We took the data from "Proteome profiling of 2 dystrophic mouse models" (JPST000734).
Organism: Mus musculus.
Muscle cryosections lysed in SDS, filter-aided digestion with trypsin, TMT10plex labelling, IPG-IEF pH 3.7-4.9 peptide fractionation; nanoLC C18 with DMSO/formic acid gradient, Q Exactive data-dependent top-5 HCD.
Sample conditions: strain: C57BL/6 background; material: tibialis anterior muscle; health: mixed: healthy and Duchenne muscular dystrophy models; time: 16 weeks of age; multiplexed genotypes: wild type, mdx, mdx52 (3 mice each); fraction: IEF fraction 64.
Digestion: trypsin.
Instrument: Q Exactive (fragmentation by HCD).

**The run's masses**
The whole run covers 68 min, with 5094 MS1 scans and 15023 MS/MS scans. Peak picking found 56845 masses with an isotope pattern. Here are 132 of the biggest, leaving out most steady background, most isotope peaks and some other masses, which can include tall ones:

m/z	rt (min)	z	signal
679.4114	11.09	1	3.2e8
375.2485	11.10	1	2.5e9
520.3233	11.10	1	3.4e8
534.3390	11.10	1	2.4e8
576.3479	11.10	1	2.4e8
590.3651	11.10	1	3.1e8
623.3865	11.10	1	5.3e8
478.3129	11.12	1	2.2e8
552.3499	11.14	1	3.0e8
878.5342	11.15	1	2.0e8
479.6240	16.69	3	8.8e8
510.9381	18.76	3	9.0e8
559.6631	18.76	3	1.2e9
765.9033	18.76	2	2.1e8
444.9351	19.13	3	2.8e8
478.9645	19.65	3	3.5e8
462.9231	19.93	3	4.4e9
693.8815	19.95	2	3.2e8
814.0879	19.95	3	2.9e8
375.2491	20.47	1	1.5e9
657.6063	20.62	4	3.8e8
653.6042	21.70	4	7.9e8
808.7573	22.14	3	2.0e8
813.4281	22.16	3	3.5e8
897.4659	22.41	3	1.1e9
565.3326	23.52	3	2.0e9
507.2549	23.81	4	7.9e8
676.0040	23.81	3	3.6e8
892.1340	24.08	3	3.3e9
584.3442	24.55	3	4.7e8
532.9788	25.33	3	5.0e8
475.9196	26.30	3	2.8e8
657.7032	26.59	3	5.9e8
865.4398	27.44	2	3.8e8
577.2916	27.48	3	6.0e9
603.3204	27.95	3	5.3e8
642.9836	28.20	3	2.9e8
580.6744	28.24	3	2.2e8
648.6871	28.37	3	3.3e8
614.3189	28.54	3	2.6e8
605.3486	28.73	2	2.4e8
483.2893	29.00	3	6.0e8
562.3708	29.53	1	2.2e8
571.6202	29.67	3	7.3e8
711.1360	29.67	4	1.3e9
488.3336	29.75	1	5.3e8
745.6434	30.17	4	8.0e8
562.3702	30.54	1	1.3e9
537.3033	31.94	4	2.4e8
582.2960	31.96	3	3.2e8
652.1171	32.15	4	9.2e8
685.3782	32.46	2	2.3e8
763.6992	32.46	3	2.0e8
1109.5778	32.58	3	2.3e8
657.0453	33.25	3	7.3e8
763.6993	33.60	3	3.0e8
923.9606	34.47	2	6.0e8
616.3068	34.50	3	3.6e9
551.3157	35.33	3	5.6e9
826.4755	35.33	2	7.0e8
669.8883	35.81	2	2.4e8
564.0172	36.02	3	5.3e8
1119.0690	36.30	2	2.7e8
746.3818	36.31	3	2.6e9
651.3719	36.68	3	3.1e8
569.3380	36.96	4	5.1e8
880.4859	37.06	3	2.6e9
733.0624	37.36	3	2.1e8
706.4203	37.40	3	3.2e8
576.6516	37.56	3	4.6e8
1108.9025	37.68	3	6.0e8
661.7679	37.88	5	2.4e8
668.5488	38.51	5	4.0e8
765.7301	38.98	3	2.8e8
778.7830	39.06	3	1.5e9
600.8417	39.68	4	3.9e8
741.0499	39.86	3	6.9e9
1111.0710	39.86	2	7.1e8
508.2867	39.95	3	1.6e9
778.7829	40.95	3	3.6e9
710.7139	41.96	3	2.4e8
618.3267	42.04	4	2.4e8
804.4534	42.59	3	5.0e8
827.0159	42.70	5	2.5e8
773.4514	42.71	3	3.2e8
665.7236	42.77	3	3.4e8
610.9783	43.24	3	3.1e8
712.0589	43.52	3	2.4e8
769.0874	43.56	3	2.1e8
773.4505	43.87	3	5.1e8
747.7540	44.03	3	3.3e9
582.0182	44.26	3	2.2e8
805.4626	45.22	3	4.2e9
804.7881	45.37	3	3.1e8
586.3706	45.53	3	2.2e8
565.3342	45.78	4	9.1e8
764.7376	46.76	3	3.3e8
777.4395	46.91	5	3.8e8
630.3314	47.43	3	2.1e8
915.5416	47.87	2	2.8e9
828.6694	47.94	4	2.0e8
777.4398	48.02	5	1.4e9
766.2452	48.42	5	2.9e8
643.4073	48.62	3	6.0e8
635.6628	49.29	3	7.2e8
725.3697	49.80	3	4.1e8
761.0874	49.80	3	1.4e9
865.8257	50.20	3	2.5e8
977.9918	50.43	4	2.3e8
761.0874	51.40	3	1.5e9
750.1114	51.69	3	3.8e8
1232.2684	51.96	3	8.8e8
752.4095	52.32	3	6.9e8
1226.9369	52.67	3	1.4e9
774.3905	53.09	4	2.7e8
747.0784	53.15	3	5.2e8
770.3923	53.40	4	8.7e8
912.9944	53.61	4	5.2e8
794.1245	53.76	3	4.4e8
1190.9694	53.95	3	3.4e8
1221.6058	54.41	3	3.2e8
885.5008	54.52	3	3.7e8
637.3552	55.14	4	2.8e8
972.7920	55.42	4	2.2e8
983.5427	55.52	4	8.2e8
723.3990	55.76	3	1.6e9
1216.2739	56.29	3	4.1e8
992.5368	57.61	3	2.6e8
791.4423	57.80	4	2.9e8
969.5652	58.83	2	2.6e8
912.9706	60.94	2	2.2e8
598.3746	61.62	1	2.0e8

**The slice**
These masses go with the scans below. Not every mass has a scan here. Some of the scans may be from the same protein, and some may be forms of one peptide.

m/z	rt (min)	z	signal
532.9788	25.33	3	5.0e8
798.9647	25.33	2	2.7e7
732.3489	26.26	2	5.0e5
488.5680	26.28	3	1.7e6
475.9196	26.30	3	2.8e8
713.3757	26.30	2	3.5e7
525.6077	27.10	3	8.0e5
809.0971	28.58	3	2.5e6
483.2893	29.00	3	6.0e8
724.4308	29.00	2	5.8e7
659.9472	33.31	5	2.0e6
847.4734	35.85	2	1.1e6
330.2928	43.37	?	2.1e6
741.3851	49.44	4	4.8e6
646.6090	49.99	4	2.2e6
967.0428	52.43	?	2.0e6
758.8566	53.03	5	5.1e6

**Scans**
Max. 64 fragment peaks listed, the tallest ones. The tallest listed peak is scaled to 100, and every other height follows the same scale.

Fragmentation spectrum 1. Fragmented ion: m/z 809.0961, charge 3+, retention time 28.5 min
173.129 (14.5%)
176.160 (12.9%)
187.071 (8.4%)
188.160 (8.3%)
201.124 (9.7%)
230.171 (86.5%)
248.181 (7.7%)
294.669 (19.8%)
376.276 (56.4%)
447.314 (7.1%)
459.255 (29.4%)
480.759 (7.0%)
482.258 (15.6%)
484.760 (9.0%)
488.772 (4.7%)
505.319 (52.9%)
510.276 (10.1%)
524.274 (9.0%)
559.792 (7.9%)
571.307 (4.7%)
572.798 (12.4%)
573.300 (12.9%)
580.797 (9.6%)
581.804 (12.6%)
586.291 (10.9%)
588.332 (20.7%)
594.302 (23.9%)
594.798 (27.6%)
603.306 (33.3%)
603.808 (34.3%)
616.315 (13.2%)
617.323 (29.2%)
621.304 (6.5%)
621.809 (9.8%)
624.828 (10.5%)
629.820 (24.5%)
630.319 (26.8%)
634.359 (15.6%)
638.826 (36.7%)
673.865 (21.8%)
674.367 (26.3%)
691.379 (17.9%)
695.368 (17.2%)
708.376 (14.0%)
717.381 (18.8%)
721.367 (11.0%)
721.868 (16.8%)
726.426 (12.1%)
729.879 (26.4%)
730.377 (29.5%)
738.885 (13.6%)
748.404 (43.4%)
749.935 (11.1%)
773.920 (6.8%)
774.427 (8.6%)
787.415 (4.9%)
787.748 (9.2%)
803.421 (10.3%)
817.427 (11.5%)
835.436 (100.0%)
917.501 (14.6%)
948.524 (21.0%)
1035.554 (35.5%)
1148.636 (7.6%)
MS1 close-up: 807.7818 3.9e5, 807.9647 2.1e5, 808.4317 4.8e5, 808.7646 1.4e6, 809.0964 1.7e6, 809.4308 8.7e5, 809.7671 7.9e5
Putative peptide: [+229.1629]-SRDQ[+0.9840]SRSASALSISGGEEK[+229.1629] with an M+1 precursor, 0.90
Protein: Nebulin (Neb, A0A571BF58)
Marked peaks: y6+ = 835.436, intact tag = 230.171, y1+ = 376.276, y2+ = 505.319, y5+ = 748.404, b10++ = 638.826, y8+ = 1035.554, b9++ iso1 = 603.808, b9++ = 603.306, b12-NH3++ = 730.377, b9-NH3++ = 594.798, b10-NH3++ = 630.319, b12-H2O++ = 729.879, b10-H2O++ = 629.820, b9-H2O++ = 594.302, y7+ = 948.524, b3+ = 588.332, b3++ = 294.669, b4+ = 717.381, y4+ = 691.379, b11++ = 695.368, y3+ = 634.359, internal LS-CO = 173.129, b12++ = 738.885, y6-H2O+ = 817.427, internal LS = 201.124, b7++ = 524.274, internal GE = 187.071, b8++ = 559.792, y9+ = 1148.636, b6++ = 480.759, b3-NH3+ = 571.307

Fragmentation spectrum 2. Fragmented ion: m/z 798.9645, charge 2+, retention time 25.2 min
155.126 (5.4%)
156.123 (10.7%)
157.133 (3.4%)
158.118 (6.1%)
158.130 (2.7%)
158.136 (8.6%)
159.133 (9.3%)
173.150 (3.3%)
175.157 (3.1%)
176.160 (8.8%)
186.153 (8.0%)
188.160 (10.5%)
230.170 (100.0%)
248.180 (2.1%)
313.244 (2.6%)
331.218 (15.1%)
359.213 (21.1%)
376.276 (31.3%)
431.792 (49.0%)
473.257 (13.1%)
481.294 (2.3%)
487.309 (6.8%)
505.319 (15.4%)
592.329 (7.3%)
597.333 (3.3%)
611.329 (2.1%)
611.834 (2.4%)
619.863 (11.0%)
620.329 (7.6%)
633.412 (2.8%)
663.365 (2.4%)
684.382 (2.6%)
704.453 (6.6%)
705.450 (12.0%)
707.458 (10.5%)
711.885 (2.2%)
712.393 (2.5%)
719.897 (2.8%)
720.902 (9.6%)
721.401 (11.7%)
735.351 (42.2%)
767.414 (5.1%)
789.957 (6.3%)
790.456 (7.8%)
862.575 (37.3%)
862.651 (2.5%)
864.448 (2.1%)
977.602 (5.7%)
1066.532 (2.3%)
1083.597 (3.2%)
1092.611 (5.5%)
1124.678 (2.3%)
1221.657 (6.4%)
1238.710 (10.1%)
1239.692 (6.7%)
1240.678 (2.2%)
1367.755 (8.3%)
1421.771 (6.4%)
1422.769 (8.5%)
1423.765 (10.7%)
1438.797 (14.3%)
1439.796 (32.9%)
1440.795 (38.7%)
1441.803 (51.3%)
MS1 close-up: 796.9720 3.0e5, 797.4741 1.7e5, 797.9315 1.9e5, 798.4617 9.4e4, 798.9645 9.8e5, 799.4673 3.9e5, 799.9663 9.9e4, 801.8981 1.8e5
Putative peptide: [+229.1629]-ENFDK[+229.1629]EK[+229.1629], 0.99
Protein: Nebulin (Neb, A0A571BF58)
Marked peaks: intact tag = 230.170, b4+ = 735.351, y3+ = 862.575, y1+ = 376.276, b1+ = 359.213, y2+ = 505.319, a1+ = 331.218, b2+ = 473.257, y6++ = 619.863, y6+ = 1238.710, prec-NH3++ = 790.456, b3+ = 620.329, a3+ = 592.329, y2-H2O+ = 487.309, b6+ = 1221.657, prec-H2O++ = 789.957, y4+ = 977.602, b5+ = 1092.611, b6++ iso1 = 611.834, y5+ = 1124.678, b6++ = 611.329

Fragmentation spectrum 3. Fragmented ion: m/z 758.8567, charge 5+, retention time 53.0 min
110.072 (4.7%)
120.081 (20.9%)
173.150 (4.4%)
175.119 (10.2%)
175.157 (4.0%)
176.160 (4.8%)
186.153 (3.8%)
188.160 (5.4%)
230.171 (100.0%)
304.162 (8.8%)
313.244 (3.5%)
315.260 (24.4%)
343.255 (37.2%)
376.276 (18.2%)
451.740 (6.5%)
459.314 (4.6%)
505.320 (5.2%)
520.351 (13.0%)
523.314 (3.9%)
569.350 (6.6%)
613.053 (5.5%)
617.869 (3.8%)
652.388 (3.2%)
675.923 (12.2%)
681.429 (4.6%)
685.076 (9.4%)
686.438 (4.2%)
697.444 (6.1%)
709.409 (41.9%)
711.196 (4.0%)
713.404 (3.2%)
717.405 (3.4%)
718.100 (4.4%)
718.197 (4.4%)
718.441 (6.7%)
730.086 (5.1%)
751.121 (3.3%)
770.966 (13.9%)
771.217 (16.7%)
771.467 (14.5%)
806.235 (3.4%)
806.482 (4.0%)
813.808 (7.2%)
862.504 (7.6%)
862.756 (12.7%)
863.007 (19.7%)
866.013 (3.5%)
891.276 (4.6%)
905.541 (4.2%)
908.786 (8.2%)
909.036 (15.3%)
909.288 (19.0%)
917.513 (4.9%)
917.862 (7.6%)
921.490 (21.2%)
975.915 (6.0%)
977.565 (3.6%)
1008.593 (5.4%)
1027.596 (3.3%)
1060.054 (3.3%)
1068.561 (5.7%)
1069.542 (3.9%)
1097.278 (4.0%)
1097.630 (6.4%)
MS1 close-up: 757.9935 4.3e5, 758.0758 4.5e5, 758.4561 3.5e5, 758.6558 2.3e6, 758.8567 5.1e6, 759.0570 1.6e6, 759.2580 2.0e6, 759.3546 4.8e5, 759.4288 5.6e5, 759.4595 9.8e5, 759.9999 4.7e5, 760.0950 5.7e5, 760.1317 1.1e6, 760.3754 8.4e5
Putative peptide: [+229.1629]-LPELK[+229.1629]PVDK[+229.1629]ESEVVLK[+229.1629]FPDGFEK[+229.1629] with an M+1 precursor, 0.99
Protein: ATP-binding cassette sub-family F member 3 (Abcf3, Q8K268)
Marked peaks: intact tag = 230.171, y4+ = 709.409, b1+ = 343.255, a1+ = 315.260, y6+ = 921.490, imm F = 120.081, y1+ = 376.276, b5++ = 520.351, b8++ = 675.923, b12+++ = 685.076, y15+++ = 813.808, b13+++ iso1 = 718.441, b3+ = 569.350, internal PELK[+229.1629] = 697.444, y7+ = 1068.561, b10+++ = 613.053, y2+ = 505.320, b13+++ = 718.100, b14+++ = 751.121, y3+ = 652.388

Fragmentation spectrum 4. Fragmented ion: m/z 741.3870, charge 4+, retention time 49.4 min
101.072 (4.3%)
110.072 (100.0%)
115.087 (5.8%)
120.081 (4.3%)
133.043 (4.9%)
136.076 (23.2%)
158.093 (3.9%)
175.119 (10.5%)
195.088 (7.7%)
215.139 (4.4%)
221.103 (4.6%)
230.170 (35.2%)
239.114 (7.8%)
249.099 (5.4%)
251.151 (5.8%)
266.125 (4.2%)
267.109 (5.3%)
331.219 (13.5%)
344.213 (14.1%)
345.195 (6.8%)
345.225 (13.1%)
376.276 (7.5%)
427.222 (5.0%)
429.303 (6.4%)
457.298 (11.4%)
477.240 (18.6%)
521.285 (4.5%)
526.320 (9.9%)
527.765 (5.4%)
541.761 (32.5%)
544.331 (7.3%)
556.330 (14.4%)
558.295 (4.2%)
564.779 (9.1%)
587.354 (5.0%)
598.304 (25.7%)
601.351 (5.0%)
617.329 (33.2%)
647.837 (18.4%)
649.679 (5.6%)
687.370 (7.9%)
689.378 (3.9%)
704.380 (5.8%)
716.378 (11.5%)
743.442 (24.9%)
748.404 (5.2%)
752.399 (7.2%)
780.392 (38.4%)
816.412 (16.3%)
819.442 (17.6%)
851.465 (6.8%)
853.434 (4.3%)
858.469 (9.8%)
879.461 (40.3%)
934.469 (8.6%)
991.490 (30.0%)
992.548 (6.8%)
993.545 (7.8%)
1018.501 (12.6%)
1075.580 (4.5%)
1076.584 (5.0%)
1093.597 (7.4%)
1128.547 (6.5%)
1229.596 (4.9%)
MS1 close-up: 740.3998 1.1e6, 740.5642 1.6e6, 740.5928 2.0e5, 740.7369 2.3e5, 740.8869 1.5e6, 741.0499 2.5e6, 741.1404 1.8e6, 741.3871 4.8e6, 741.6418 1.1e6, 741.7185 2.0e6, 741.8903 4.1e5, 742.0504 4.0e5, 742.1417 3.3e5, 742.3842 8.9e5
Putative peptide: not identified
Several fragments fit a peptide of similar m/z: [+229.1629]-NIC[+57.0215]YVITHGDAK[+229.1629]DQE (3+, m/z 741.05): b2+ = 457.298, b3+ = 617.329, y4+ = 748.404, b4+ = 780.392, y5+ = 819.442, b5+ = 879.461, y6+ = 934.469, y7+ = 991.490, b6+ = 992.548, b7+ = 1093.597, y8+ = 1128.547, y9+ = 1229.596

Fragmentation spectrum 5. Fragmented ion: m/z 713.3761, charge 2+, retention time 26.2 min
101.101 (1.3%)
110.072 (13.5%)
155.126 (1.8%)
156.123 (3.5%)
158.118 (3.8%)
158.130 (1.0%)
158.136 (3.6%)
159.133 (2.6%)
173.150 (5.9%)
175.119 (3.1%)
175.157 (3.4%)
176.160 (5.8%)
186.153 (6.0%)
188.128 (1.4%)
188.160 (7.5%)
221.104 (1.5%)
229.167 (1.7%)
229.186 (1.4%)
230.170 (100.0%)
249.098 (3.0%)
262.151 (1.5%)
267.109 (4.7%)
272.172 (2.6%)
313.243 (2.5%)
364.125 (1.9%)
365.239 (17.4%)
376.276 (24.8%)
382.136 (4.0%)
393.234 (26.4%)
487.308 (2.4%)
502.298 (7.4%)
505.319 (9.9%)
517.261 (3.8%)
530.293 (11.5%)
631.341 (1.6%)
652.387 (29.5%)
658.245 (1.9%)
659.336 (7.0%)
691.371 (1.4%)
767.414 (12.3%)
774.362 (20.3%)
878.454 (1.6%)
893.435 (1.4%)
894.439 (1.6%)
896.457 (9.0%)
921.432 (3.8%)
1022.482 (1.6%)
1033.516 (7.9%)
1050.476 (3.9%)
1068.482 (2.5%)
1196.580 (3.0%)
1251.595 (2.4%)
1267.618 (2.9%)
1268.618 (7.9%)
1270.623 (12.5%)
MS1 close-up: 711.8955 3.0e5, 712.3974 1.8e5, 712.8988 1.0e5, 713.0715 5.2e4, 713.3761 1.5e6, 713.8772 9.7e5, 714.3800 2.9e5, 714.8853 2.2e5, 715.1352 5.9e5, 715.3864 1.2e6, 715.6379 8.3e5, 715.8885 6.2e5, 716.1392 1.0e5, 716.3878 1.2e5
Putative peptide: [+229.1629]-YHEDFEK[+229.1629], 0.99
Protein: Nebulin (Neb, A0A571BF58)
Marked peaks: intact tag = 230.170, y3+ = 652.387, b1+ = 393.234, y1+ = 376.276, b4+ = 774.362, a1+ = 365.239, imm H = 110.072, y4+ = 767.414, b2+ = 530.293, y2+ = 505.319, y5+ = 896.457, y6+ = 1033.516, a2+ = 502.298, b3+ = 659.336, internal HE = 267.109, internal HED = 382.136, b6+ = 1050.476, y6++ = 517.261, b5+ = 921.432, internal HE-H2O = 249.098, y2-H2O+ = 487.308, internal HED-H2O = 364.125, a5+ iso1 = 894.439, y5-H2O+ = 878.454, a3+ = 631.341, a6+ = 1022.482, a5+ = 893.435

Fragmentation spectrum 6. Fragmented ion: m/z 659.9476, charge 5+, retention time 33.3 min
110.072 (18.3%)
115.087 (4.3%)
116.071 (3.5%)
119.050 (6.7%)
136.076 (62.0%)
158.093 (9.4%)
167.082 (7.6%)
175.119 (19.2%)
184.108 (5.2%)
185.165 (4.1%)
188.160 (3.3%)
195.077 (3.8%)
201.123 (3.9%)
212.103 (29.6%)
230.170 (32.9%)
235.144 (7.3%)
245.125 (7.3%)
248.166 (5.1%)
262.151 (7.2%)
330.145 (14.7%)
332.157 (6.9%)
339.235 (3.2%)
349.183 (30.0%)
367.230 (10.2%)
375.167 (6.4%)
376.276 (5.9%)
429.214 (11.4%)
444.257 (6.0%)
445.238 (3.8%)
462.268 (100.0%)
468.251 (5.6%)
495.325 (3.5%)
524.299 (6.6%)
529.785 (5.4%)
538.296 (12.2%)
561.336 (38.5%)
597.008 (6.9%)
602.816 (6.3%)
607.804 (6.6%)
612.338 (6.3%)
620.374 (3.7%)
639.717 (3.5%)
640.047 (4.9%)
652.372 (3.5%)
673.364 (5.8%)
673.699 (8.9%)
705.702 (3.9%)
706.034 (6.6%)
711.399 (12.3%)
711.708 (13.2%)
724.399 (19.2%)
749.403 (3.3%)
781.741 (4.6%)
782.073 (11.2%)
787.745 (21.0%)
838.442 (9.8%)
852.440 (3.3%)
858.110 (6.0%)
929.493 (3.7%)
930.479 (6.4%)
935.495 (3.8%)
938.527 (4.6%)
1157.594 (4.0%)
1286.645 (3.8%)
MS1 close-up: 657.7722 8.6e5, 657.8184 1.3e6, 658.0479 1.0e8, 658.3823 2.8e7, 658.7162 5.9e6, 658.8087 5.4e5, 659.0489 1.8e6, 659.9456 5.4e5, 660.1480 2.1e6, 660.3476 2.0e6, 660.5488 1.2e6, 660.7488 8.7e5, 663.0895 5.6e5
Putative peptide: HK[+229.1629]TDLNHENLK[+229.1629]GGDDLDPNYVLSSR, 0.99
Protein: Creatine kinase M-type (Ckm, P07310)
Marked peaks: y4+ = 462.268, imm Y = 136.076, y5+ = 561.336, intact tag = 230.170, y3+ = 349.183, internal PN = 212.103, b17+++ = 787.745, y6+ = 724.399, y1+ = 175.119, imm H = 110.072, b15+++ = 711.708, b4+ = 711.399, b7++ = 538.296, y7+ = 838.442, y1-NH3+ = 158.093, b14+++ iso1 = 673.699, y2-NH3+ = 245.125, y2+ = 262.151, y3-NH3+ = 332.157, b11+++ = 597.008, internal PNY = 375.167, b8++ = 602.816, y4-H2O+ = 444.257, b19+++ = 858.110, b14+++ = 673.364, y8++ = 468.251, b7-NH3++ = 529.785, internal PN-CO = 184.108, b2++ = 248.166, b6+ = 938.527, internal LS = 201.123, y4-NH3+ = 445.238, y8+ = 935.495, b2+ = 495.325, b16+++ = 749.403

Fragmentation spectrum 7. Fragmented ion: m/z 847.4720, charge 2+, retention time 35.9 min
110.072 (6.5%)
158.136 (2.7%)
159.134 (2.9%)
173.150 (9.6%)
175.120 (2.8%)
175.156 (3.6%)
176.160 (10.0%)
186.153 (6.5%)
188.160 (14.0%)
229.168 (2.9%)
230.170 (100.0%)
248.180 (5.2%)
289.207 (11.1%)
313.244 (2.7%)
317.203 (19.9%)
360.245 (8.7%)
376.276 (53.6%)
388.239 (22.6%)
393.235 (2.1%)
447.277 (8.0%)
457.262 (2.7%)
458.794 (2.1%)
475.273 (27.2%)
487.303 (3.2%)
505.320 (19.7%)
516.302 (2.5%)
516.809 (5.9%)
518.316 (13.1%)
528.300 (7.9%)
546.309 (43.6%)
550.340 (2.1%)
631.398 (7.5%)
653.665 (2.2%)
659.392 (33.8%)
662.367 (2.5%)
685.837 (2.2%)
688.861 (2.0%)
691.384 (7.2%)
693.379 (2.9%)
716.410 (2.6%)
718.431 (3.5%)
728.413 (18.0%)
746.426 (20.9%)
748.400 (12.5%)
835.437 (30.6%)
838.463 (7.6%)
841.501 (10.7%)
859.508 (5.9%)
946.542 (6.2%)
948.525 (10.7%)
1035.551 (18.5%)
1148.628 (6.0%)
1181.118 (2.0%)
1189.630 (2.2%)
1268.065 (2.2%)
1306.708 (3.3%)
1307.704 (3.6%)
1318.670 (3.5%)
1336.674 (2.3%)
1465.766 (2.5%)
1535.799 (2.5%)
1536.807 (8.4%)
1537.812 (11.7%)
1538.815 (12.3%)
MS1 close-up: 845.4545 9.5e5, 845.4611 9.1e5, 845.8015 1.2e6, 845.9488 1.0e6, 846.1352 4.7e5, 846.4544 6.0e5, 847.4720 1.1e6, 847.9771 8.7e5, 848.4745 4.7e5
Putative peptide: [+229.1629]-SASALSISGGEEK[+229.1629], 0.99
Protein: Nebulin (Neb, A0A571BF58)
Marked peaks: intact tag = 230.170, y1+ = 376.276, b4+ = 546.309, b5+ = 659.392, y6+ = 835.437, b3+ = 475.273, b2+ = 388.239, b6+ = 746.426, b1+ = 317.203, y2+ = 505.320, y8+ = 1035.551, b6-H2O+ = 728.413, a4+ = 518.316, y5+ = 748.400, a1+ = 289.207, b7-H2O+ = 841.501, y7+ = 948.525, a2+ = 360.245, a3+ = 447.277, b4-H2O+ = 528.300, prec-H2O++ = 838.463, a5+ = 631.398, y4+ = 691.384, b8+ = 946.542, y9+ = 1148.628, b7+ = 859.508, y11+ iso1 = 1307.704, b12+ = 1318.670, a6+ = 718.431, y11+ = 1306.708, y2-H2O+ = 487.303, b3-H2O+ = 457.262, b11+ = 1189.630

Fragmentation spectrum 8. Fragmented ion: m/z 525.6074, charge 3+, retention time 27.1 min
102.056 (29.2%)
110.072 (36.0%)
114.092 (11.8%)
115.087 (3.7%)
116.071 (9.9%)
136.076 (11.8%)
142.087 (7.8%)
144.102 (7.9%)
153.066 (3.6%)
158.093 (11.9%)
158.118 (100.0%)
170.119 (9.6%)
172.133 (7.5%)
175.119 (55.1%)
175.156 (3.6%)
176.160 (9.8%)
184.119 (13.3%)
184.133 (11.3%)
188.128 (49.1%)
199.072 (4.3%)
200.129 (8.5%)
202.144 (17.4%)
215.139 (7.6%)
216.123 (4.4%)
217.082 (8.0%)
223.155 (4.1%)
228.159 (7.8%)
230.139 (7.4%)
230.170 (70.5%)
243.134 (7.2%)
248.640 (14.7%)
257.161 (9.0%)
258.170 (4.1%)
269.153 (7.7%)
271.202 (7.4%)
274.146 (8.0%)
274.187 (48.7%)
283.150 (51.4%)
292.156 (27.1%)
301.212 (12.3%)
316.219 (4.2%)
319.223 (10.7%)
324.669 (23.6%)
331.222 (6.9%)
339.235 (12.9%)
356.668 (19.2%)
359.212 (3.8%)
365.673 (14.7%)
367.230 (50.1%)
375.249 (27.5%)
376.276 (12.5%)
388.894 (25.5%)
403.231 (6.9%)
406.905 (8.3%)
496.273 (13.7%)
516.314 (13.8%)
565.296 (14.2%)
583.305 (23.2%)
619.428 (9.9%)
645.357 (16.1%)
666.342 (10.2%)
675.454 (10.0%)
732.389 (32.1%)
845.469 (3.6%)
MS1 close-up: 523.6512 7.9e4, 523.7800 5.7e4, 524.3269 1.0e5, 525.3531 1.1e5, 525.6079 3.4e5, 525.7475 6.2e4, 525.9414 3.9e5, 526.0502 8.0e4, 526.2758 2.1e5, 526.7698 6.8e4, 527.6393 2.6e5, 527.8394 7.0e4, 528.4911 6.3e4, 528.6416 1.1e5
Putative peptide: [+229.1629]-HESM[+15.9949]ISELEVR, 0.99
Protein: Myosin-11 (Myh11, O08638)
Marked peaks: intact tag = 230.170, y1+ = 175.119, b3-H2O++ = 283.150, b1+ = 367.230, y2+ = 274.187, imm H = 110.072, y6+ = 732.389, imm E = 102.056, b3++ = 292.156, b3+ = 583.305, b4-H2O++ = 356.668, y5+ = 645.357, b4++ = 365.673, b2++ = 248.640, b3-H2O+ = 565.296, y4+ = 516.314, b2+ = 496.273, b1++ = 184.119, a1+ = 339.235, y1-NH3+ = 158.093, b4-CH4SO+ = 666.342, y2-NH3+ = 257.161, internal ES = 217.082, internal EL-CO = 215.139, internal EL = 243.134, y3+ = 403.231, internal ES-H2O = 199.072, y7+ = 845.469

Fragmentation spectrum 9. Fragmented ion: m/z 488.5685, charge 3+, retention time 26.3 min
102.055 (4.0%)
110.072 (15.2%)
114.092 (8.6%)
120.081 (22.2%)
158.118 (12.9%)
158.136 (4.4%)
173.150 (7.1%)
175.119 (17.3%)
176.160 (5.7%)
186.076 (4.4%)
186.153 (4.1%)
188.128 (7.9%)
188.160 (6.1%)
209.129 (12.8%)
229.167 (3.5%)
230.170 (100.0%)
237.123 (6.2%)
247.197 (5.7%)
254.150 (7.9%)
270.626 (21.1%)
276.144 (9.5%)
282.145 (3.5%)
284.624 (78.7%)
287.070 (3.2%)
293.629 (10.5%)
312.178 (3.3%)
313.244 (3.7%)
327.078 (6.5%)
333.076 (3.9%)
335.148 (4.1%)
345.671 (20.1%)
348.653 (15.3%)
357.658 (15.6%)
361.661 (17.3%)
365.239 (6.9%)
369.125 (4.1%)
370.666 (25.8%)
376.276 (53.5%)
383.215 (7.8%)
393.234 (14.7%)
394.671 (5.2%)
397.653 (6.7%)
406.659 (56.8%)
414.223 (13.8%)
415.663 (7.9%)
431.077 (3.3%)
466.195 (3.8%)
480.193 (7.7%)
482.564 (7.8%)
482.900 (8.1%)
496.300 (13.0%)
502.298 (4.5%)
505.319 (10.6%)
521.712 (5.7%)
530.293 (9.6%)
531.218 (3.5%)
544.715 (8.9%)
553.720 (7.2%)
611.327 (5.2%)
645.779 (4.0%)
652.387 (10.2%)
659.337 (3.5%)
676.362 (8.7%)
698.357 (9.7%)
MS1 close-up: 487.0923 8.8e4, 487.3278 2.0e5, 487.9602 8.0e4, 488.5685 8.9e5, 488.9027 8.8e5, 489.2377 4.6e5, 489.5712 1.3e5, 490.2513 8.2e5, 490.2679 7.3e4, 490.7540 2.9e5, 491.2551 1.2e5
Compared with scan 5, the neutral mass is about 37.95 Da heavier. Recurring here: scan 5's b1+, b2+, b3+, y1+, y2+ and y3+.
Putative peptide: [+229.1629]-YHEDFEK[+229.1629] plus a calcium ion in place of two protons (+37.947 Da), site not determined, 0.90
Protein: Nebulin (Neb, A0A571BF58)
Marked peaks: intact tag = 230.170, b4++ = 406.659, y1+ = 376.276, imm F = 120.081, imm H = 110.072, b1+ = 393.234, y2+ = 505.319, y3+ = 652.387, b2+ = 530.293, b6++ = 544.715, prec-H2O+++ iso1 = 482.900, prec-H2O+++ = 482.564, b5++ = 480.193, a1+ = 365.239, b4-H2O++ = 397.653, y4-NH3++ = 394.671, a2+ = 502.298, imm E = 102.055, b3+ = 659.337

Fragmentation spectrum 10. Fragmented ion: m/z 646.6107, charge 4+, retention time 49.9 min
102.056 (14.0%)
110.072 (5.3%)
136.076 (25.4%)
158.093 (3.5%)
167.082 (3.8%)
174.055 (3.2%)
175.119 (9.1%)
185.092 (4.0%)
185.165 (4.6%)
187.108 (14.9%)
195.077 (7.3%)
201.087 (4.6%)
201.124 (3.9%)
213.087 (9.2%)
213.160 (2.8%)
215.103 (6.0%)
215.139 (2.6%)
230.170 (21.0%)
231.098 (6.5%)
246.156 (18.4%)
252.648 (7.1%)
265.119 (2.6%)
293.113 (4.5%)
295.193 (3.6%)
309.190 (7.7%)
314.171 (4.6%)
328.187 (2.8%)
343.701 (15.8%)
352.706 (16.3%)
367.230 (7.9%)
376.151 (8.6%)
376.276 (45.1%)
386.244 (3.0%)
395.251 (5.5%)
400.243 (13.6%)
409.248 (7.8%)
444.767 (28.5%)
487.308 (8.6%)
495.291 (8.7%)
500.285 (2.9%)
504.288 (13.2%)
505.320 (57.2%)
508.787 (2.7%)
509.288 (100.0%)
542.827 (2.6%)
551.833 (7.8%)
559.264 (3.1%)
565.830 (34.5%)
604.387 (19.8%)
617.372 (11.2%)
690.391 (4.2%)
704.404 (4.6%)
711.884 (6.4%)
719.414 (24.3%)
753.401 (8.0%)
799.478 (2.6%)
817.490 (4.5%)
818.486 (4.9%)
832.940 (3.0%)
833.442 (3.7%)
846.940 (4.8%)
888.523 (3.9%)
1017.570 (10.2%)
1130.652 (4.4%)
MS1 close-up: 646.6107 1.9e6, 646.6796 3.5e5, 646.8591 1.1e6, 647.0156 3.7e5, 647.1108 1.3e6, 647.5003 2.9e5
Putative peptide: [+229.1629]-HHISIAEIYETELVDVEK[+229.1629], 0.99
Protein: Alpha-soluble NSF attachment protein (Napa, Q9DB05)
Marked peaks: b7++ = 509.288, y2+ = 505.320, y1+ = 376.276, b8++ = 565.830, b6++ = 444.767, imm Y = 136.076, y4+ = 719.414, intact tag = 230.170, y3+ = 604.387, b4++ = 352.706, b4-H2O++ = 343.701, internal VD-CO = 187.108, imm E = 102.056, b5-H2O++ = 400.243, b2+ = 504.288, b3+ = 617.372, b7+ = 1017.570, internal ET-H2O = 213.087, y2-H2O+ = 487.308, b11-H2O++ = 753.401, b1+ = 367.230, b5++ = 409.248, b3++ = 309.190, b2++ = 252.648, internal ET = 231.098, b10++ = 711.884, internal VD = 215.103, imm H = 110.072, y5+ = 818.486, internal IAE = 314.171, internal LV-CO = 185.165, b4+ = 704.404, internal AE = 201.087, b5+ = 817.490, internal YE = 293.113, b8+ = 1130.652, b6+ = 888.523, internal IS = 201.124, b7-H2O++ = 500.285, internal LV = 213.160, internal LVD = 328.187, b5-H2O+ = 799.478, internal YE-CO = 265.119

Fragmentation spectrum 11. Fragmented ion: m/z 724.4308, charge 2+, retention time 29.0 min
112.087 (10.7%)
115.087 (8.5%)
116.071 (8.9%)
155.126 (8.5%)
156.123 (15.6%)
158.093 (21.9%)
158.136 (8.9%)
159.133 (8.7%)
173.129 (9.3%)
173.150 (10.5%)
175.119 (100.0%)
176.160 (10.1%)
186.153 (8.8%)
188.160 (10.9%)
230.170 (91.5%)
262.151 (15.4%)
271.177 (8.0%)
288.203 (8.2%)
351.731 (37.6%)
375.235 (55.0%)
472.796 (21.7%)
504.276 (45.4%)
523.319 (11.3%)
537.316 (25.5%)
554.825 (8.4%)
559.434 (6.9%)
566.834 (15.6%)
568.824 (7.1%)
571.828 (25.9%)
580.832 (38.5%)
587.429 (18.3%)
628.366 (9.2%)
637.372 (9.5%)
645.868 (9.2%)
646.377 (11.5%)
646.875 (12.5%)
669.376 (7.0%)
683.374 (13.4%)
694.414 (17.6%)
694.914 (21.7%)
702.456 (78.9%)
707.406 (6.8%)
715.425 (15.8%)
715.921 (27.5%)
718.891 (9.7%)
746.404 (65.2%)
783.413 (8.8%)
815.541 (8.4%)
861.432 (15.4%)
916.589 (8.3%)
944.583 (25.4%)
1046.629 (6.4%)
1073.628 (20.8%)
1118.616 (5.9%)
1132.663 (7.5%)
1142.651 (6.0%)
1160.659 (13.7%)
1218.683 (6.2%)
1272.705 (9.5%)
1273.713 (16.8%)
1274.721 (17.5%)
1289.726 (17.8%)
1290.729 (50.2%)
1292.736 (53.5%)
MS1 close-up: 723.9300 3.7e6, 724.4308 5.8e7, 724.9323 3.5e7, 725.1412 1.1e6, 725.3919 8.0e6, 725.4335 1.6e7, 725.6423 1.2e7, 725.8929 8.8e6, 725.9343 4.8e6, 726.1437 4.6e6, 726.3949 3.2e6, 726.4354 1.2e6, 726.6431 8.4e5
Putative peptide: [+229.1629]-K[+229.1629]DLEESIR, 0.99
Protein: Nebulin (Neb, A0A571BF58)
Marked peaks: y1+ = 175.119, intact tag = 230.170, b2+ = 702.456, y6+ = 746.404, y3+ = 375.235, y4+ = 504.276, b6++ = 580.832, prec-NH3++ = 715.921, b6-H2O++ = 571.828, b5++ = 537.316, b4+ = 944.583, y1-NH3+ = 158.093, b4++ = 472.796, b5+ = 1073.628, b1+ = 587.429, prec-H2O++ = 715.425, y7+ = 861.432, b6+ = 1160.659, imm R-NH3 = 112.087, b7++ = 637.372, b7-H2O++ = 628.366, b3+ = 815.541, a4+ = 916.589, y2+ = 288.203, y2-NH3+ = 271.177, a6+ = 1132.663, a1+ = 559.434, b6-H2O+ = 1142.651

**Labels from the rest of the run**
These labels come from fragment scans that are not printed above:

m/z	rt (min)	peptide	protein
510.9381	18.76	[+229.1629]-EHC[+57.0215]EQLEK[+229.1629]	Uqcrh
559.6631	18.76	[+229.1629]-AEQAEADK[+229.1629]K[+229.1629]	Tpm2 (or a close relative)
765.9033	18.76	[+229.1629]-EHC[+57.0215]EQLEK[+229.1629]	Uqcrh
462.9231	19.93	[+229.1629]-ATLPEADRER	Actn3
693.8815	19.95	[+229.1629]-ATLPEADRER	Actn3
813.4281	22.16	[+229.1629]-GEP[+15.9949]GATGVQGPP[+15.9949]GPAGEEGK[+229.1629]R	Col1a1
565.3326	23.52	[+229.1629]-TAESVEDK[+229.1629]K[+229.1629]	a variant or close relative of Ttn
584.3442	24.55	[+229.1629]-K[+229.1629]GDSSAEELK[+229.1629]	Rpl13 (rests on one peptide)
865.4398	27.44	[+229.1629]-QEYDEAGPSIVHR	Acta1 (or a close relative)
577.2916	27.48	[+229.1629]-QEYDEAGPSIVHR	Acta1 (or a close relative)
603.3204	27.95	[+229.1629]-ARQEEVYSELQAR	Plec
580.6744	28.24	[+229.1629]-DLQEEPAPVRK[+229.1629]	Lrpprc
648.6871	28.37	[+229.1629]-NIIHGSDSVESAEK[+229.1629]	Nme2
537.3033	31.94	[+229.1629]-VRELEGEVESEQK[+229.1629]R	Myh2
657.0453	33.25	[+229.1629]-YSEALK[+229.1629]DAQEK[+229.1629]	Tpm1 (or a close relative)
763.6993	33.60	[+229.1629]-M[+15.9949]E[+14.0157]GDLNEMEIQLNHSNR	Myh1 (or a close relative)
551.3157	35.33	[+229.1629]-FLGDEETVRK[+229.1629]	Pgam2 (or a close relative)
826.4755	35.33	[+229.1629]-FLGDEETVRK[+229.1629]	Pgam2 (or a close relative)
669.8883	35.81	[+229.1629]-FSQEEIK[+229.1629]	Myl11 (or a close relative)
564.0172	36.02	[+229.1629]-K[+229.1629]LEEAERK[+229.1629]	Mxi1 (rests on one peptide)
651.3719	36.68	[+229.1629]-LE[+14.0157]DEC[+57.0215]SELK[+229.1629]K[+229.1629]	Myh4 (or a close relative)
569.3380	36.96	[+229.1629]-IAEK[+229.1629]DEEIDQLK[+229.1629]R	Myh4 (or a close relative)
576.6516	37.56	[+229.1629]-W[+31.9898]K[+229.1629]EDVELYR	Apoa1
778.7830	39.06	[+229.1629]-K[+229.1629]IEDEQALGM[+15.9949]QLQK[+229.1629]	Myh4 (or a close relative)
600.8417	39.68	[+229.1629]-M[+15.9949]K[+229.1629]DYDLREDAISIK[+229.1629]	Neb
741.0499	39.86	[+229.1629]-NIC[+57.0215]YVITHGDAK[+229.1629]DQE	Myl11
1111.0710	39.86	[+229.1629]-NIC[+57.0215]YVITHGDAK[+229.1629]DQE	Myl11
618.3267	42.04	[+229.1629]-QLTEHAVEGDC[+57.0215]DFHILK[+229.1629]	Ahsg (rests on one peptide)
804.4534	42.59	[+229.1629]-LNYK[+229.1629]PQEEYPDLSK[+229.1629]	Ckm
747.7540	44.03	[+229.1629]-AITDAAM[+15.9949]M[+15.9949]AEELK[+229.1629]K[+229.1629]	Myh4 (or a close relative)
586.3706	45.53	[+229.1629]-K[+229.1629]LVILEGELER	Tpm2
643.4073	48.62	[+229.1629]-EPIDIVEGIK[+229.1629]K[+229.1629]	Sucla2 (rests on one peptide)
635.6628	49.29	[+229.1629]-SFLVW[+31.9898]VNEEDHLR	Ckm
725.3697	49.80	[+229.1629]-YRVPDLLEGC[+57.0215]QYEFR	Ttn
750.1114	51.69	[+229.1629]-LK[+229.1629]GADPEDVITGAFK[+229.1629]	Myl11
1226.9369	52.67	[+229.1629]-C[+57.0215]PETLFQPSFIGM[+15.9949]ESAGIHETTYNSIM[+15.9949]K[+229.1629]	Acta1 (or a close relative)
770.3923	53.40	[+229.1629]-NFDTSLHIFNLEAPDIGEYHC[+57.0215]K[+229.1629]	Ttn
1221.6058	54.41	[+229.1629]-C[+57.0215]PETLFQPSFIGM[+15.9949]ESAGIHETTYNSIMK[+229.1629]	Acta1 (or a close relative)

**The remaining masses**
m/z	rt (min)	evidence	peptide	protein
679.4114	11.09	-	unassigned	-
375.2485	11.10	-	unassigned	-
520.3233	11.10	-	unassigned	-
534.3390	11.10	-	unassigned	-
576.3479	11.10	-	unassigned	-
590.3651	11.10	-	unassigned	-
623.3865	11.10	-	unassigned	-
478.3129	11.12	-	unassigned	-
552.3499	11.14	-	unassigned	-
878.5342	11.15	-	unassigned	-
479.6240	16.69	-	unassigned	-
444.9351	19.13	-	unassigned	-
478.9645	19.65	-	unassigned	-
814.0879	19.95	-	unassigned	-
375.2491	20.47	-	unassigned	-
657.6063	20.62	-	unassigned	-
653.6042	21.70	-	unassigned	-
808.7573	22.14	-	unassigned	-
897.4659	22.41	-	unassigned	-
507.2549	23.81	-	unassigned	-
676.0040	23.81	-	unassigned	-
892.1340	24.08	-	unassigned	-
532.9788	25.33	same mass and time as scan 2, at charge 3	[+229.1629]-ENFDK[+229.1629]EK[+229.1629]	Neb
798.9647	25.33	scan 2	[+229.1629]-ENFDK[+229.1629]EK[+229.1629]	Neb
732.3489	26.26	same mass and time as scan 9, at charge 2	[+229.1629]-YHEDFEK[+229.1629] with a calcium ion in place of two protons (+37.947 Da) (unlocalised)	Neb
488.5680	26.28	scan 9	[+229.1629]-YHEDFEK[+229.1629] + a calcium ion in place of two protons (+37.947 Da) (site open)	Neb
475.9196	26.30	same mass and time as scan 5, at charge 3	[+229.1629]-YHEDFEK[+229.1629]	Neb
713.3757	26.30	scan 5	[+229.1629]-YHEDFEK[+229.1629]	Neb
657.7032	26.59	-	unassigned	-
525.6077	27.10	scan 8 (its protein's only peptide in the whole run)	[+229.1629]-HESM[+15.9949]ISELEVR	Myh11 (rests on one peptide)
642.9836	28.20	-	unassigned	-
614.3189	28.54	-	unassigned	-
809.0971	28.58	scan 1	[+229.1629]-SRDQ[+0.9840]SRSASALSISGGEEK[+229.1629] with an M+1 precursor	Neb
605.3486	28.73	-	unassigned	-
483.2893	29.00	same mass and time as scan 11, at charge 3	[+229.1629]-K[+229.1629]DLEESIR	Neb
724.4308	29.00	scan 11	[+229.1629]-K[+229.1629]DLEESIR	Neb
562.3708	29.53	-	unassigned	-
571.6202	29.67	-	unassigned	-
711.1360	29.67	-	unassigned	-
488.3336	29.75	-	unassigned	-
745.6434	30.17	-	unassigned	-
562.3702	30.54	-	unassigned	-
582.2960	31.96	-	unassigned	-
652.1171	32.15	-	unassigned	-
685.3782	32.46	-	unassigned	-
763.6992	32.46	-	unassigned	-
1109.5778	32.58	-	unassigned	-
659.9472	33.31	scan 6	HK[+229.1629]TDLNHENLK[+229.1629]GGDDLDPNYVLSSR	Ckm
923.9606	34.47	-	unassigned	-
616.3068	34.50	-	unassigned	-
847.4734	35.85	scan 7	[+229.1629]-SASALSISGGEEK[+229.1629]	Neb
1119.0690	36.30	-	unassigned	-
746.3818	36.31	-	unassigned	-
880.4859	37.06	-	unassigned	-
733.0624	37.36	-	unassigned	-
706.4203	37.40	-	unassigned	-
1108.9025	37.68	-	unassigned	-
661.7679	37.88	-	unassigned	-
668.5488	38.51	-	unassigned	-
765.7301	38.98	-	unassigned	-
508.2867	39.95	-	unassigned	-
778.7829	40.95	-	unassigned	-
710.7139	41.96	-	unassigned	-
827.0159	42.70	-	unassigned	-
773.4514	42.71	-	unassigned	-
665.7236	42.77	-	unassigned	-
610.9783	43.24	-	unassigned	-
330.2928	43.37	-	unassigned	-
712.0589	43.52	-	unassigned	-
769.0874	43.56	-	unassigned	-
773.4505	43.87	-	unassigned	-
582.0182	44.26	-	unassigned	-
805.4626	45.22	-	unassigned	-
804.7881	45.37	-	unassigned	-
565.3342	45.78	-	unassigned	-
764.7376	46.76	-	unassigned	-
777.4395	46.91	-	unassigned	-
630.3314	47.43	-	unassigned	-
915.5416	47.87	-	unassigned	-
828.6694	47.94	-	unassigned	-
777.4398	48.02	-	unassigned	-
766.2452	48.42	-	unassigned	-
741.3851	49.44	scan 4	unassigned	-
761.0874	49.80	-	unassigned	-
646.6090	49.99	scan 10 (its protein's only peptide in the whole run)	[+229.1629]-HHISIAEIYETELVDVEK[+229.1629]	Napa (rests on one peptide)
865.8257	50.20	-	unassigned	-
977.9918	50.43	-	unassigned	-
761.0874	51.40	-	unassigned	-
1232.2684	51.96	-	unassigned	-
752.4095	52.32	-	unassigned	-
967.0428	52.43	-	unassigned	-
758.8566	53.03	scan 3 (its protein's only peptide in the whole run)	[+229.1629]-LPELK[+229.1629]PVDK[+229.1629]ESEVVLK[+229.1629]FPDGFEK[+229.1629] with an M+1 precursor	Abcf3 (rests on one peptide)
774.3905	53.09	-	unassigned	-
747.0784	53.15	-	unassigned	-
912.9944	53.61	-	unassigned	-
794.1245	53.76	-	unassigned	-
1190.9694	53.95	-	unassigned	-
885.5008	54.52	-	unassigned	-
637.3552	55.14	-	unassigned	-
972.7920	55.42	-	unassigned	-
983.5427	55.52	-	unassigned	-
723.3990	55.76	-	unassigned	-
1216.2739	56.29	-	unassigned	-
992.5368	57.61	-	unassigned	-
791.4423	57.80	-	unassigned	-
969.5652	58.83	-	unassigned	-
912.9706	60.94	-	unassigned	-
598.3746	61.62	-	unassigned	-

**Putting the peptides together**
- Scans 1, 2, 5, 7, 9 and 11: 5 peptides of Nebulin (Neb, A0A571BF58). These scans cover residues 6556-6562, 6735-6742, 7290-7296 and 7386-7404 of its 7523 residues.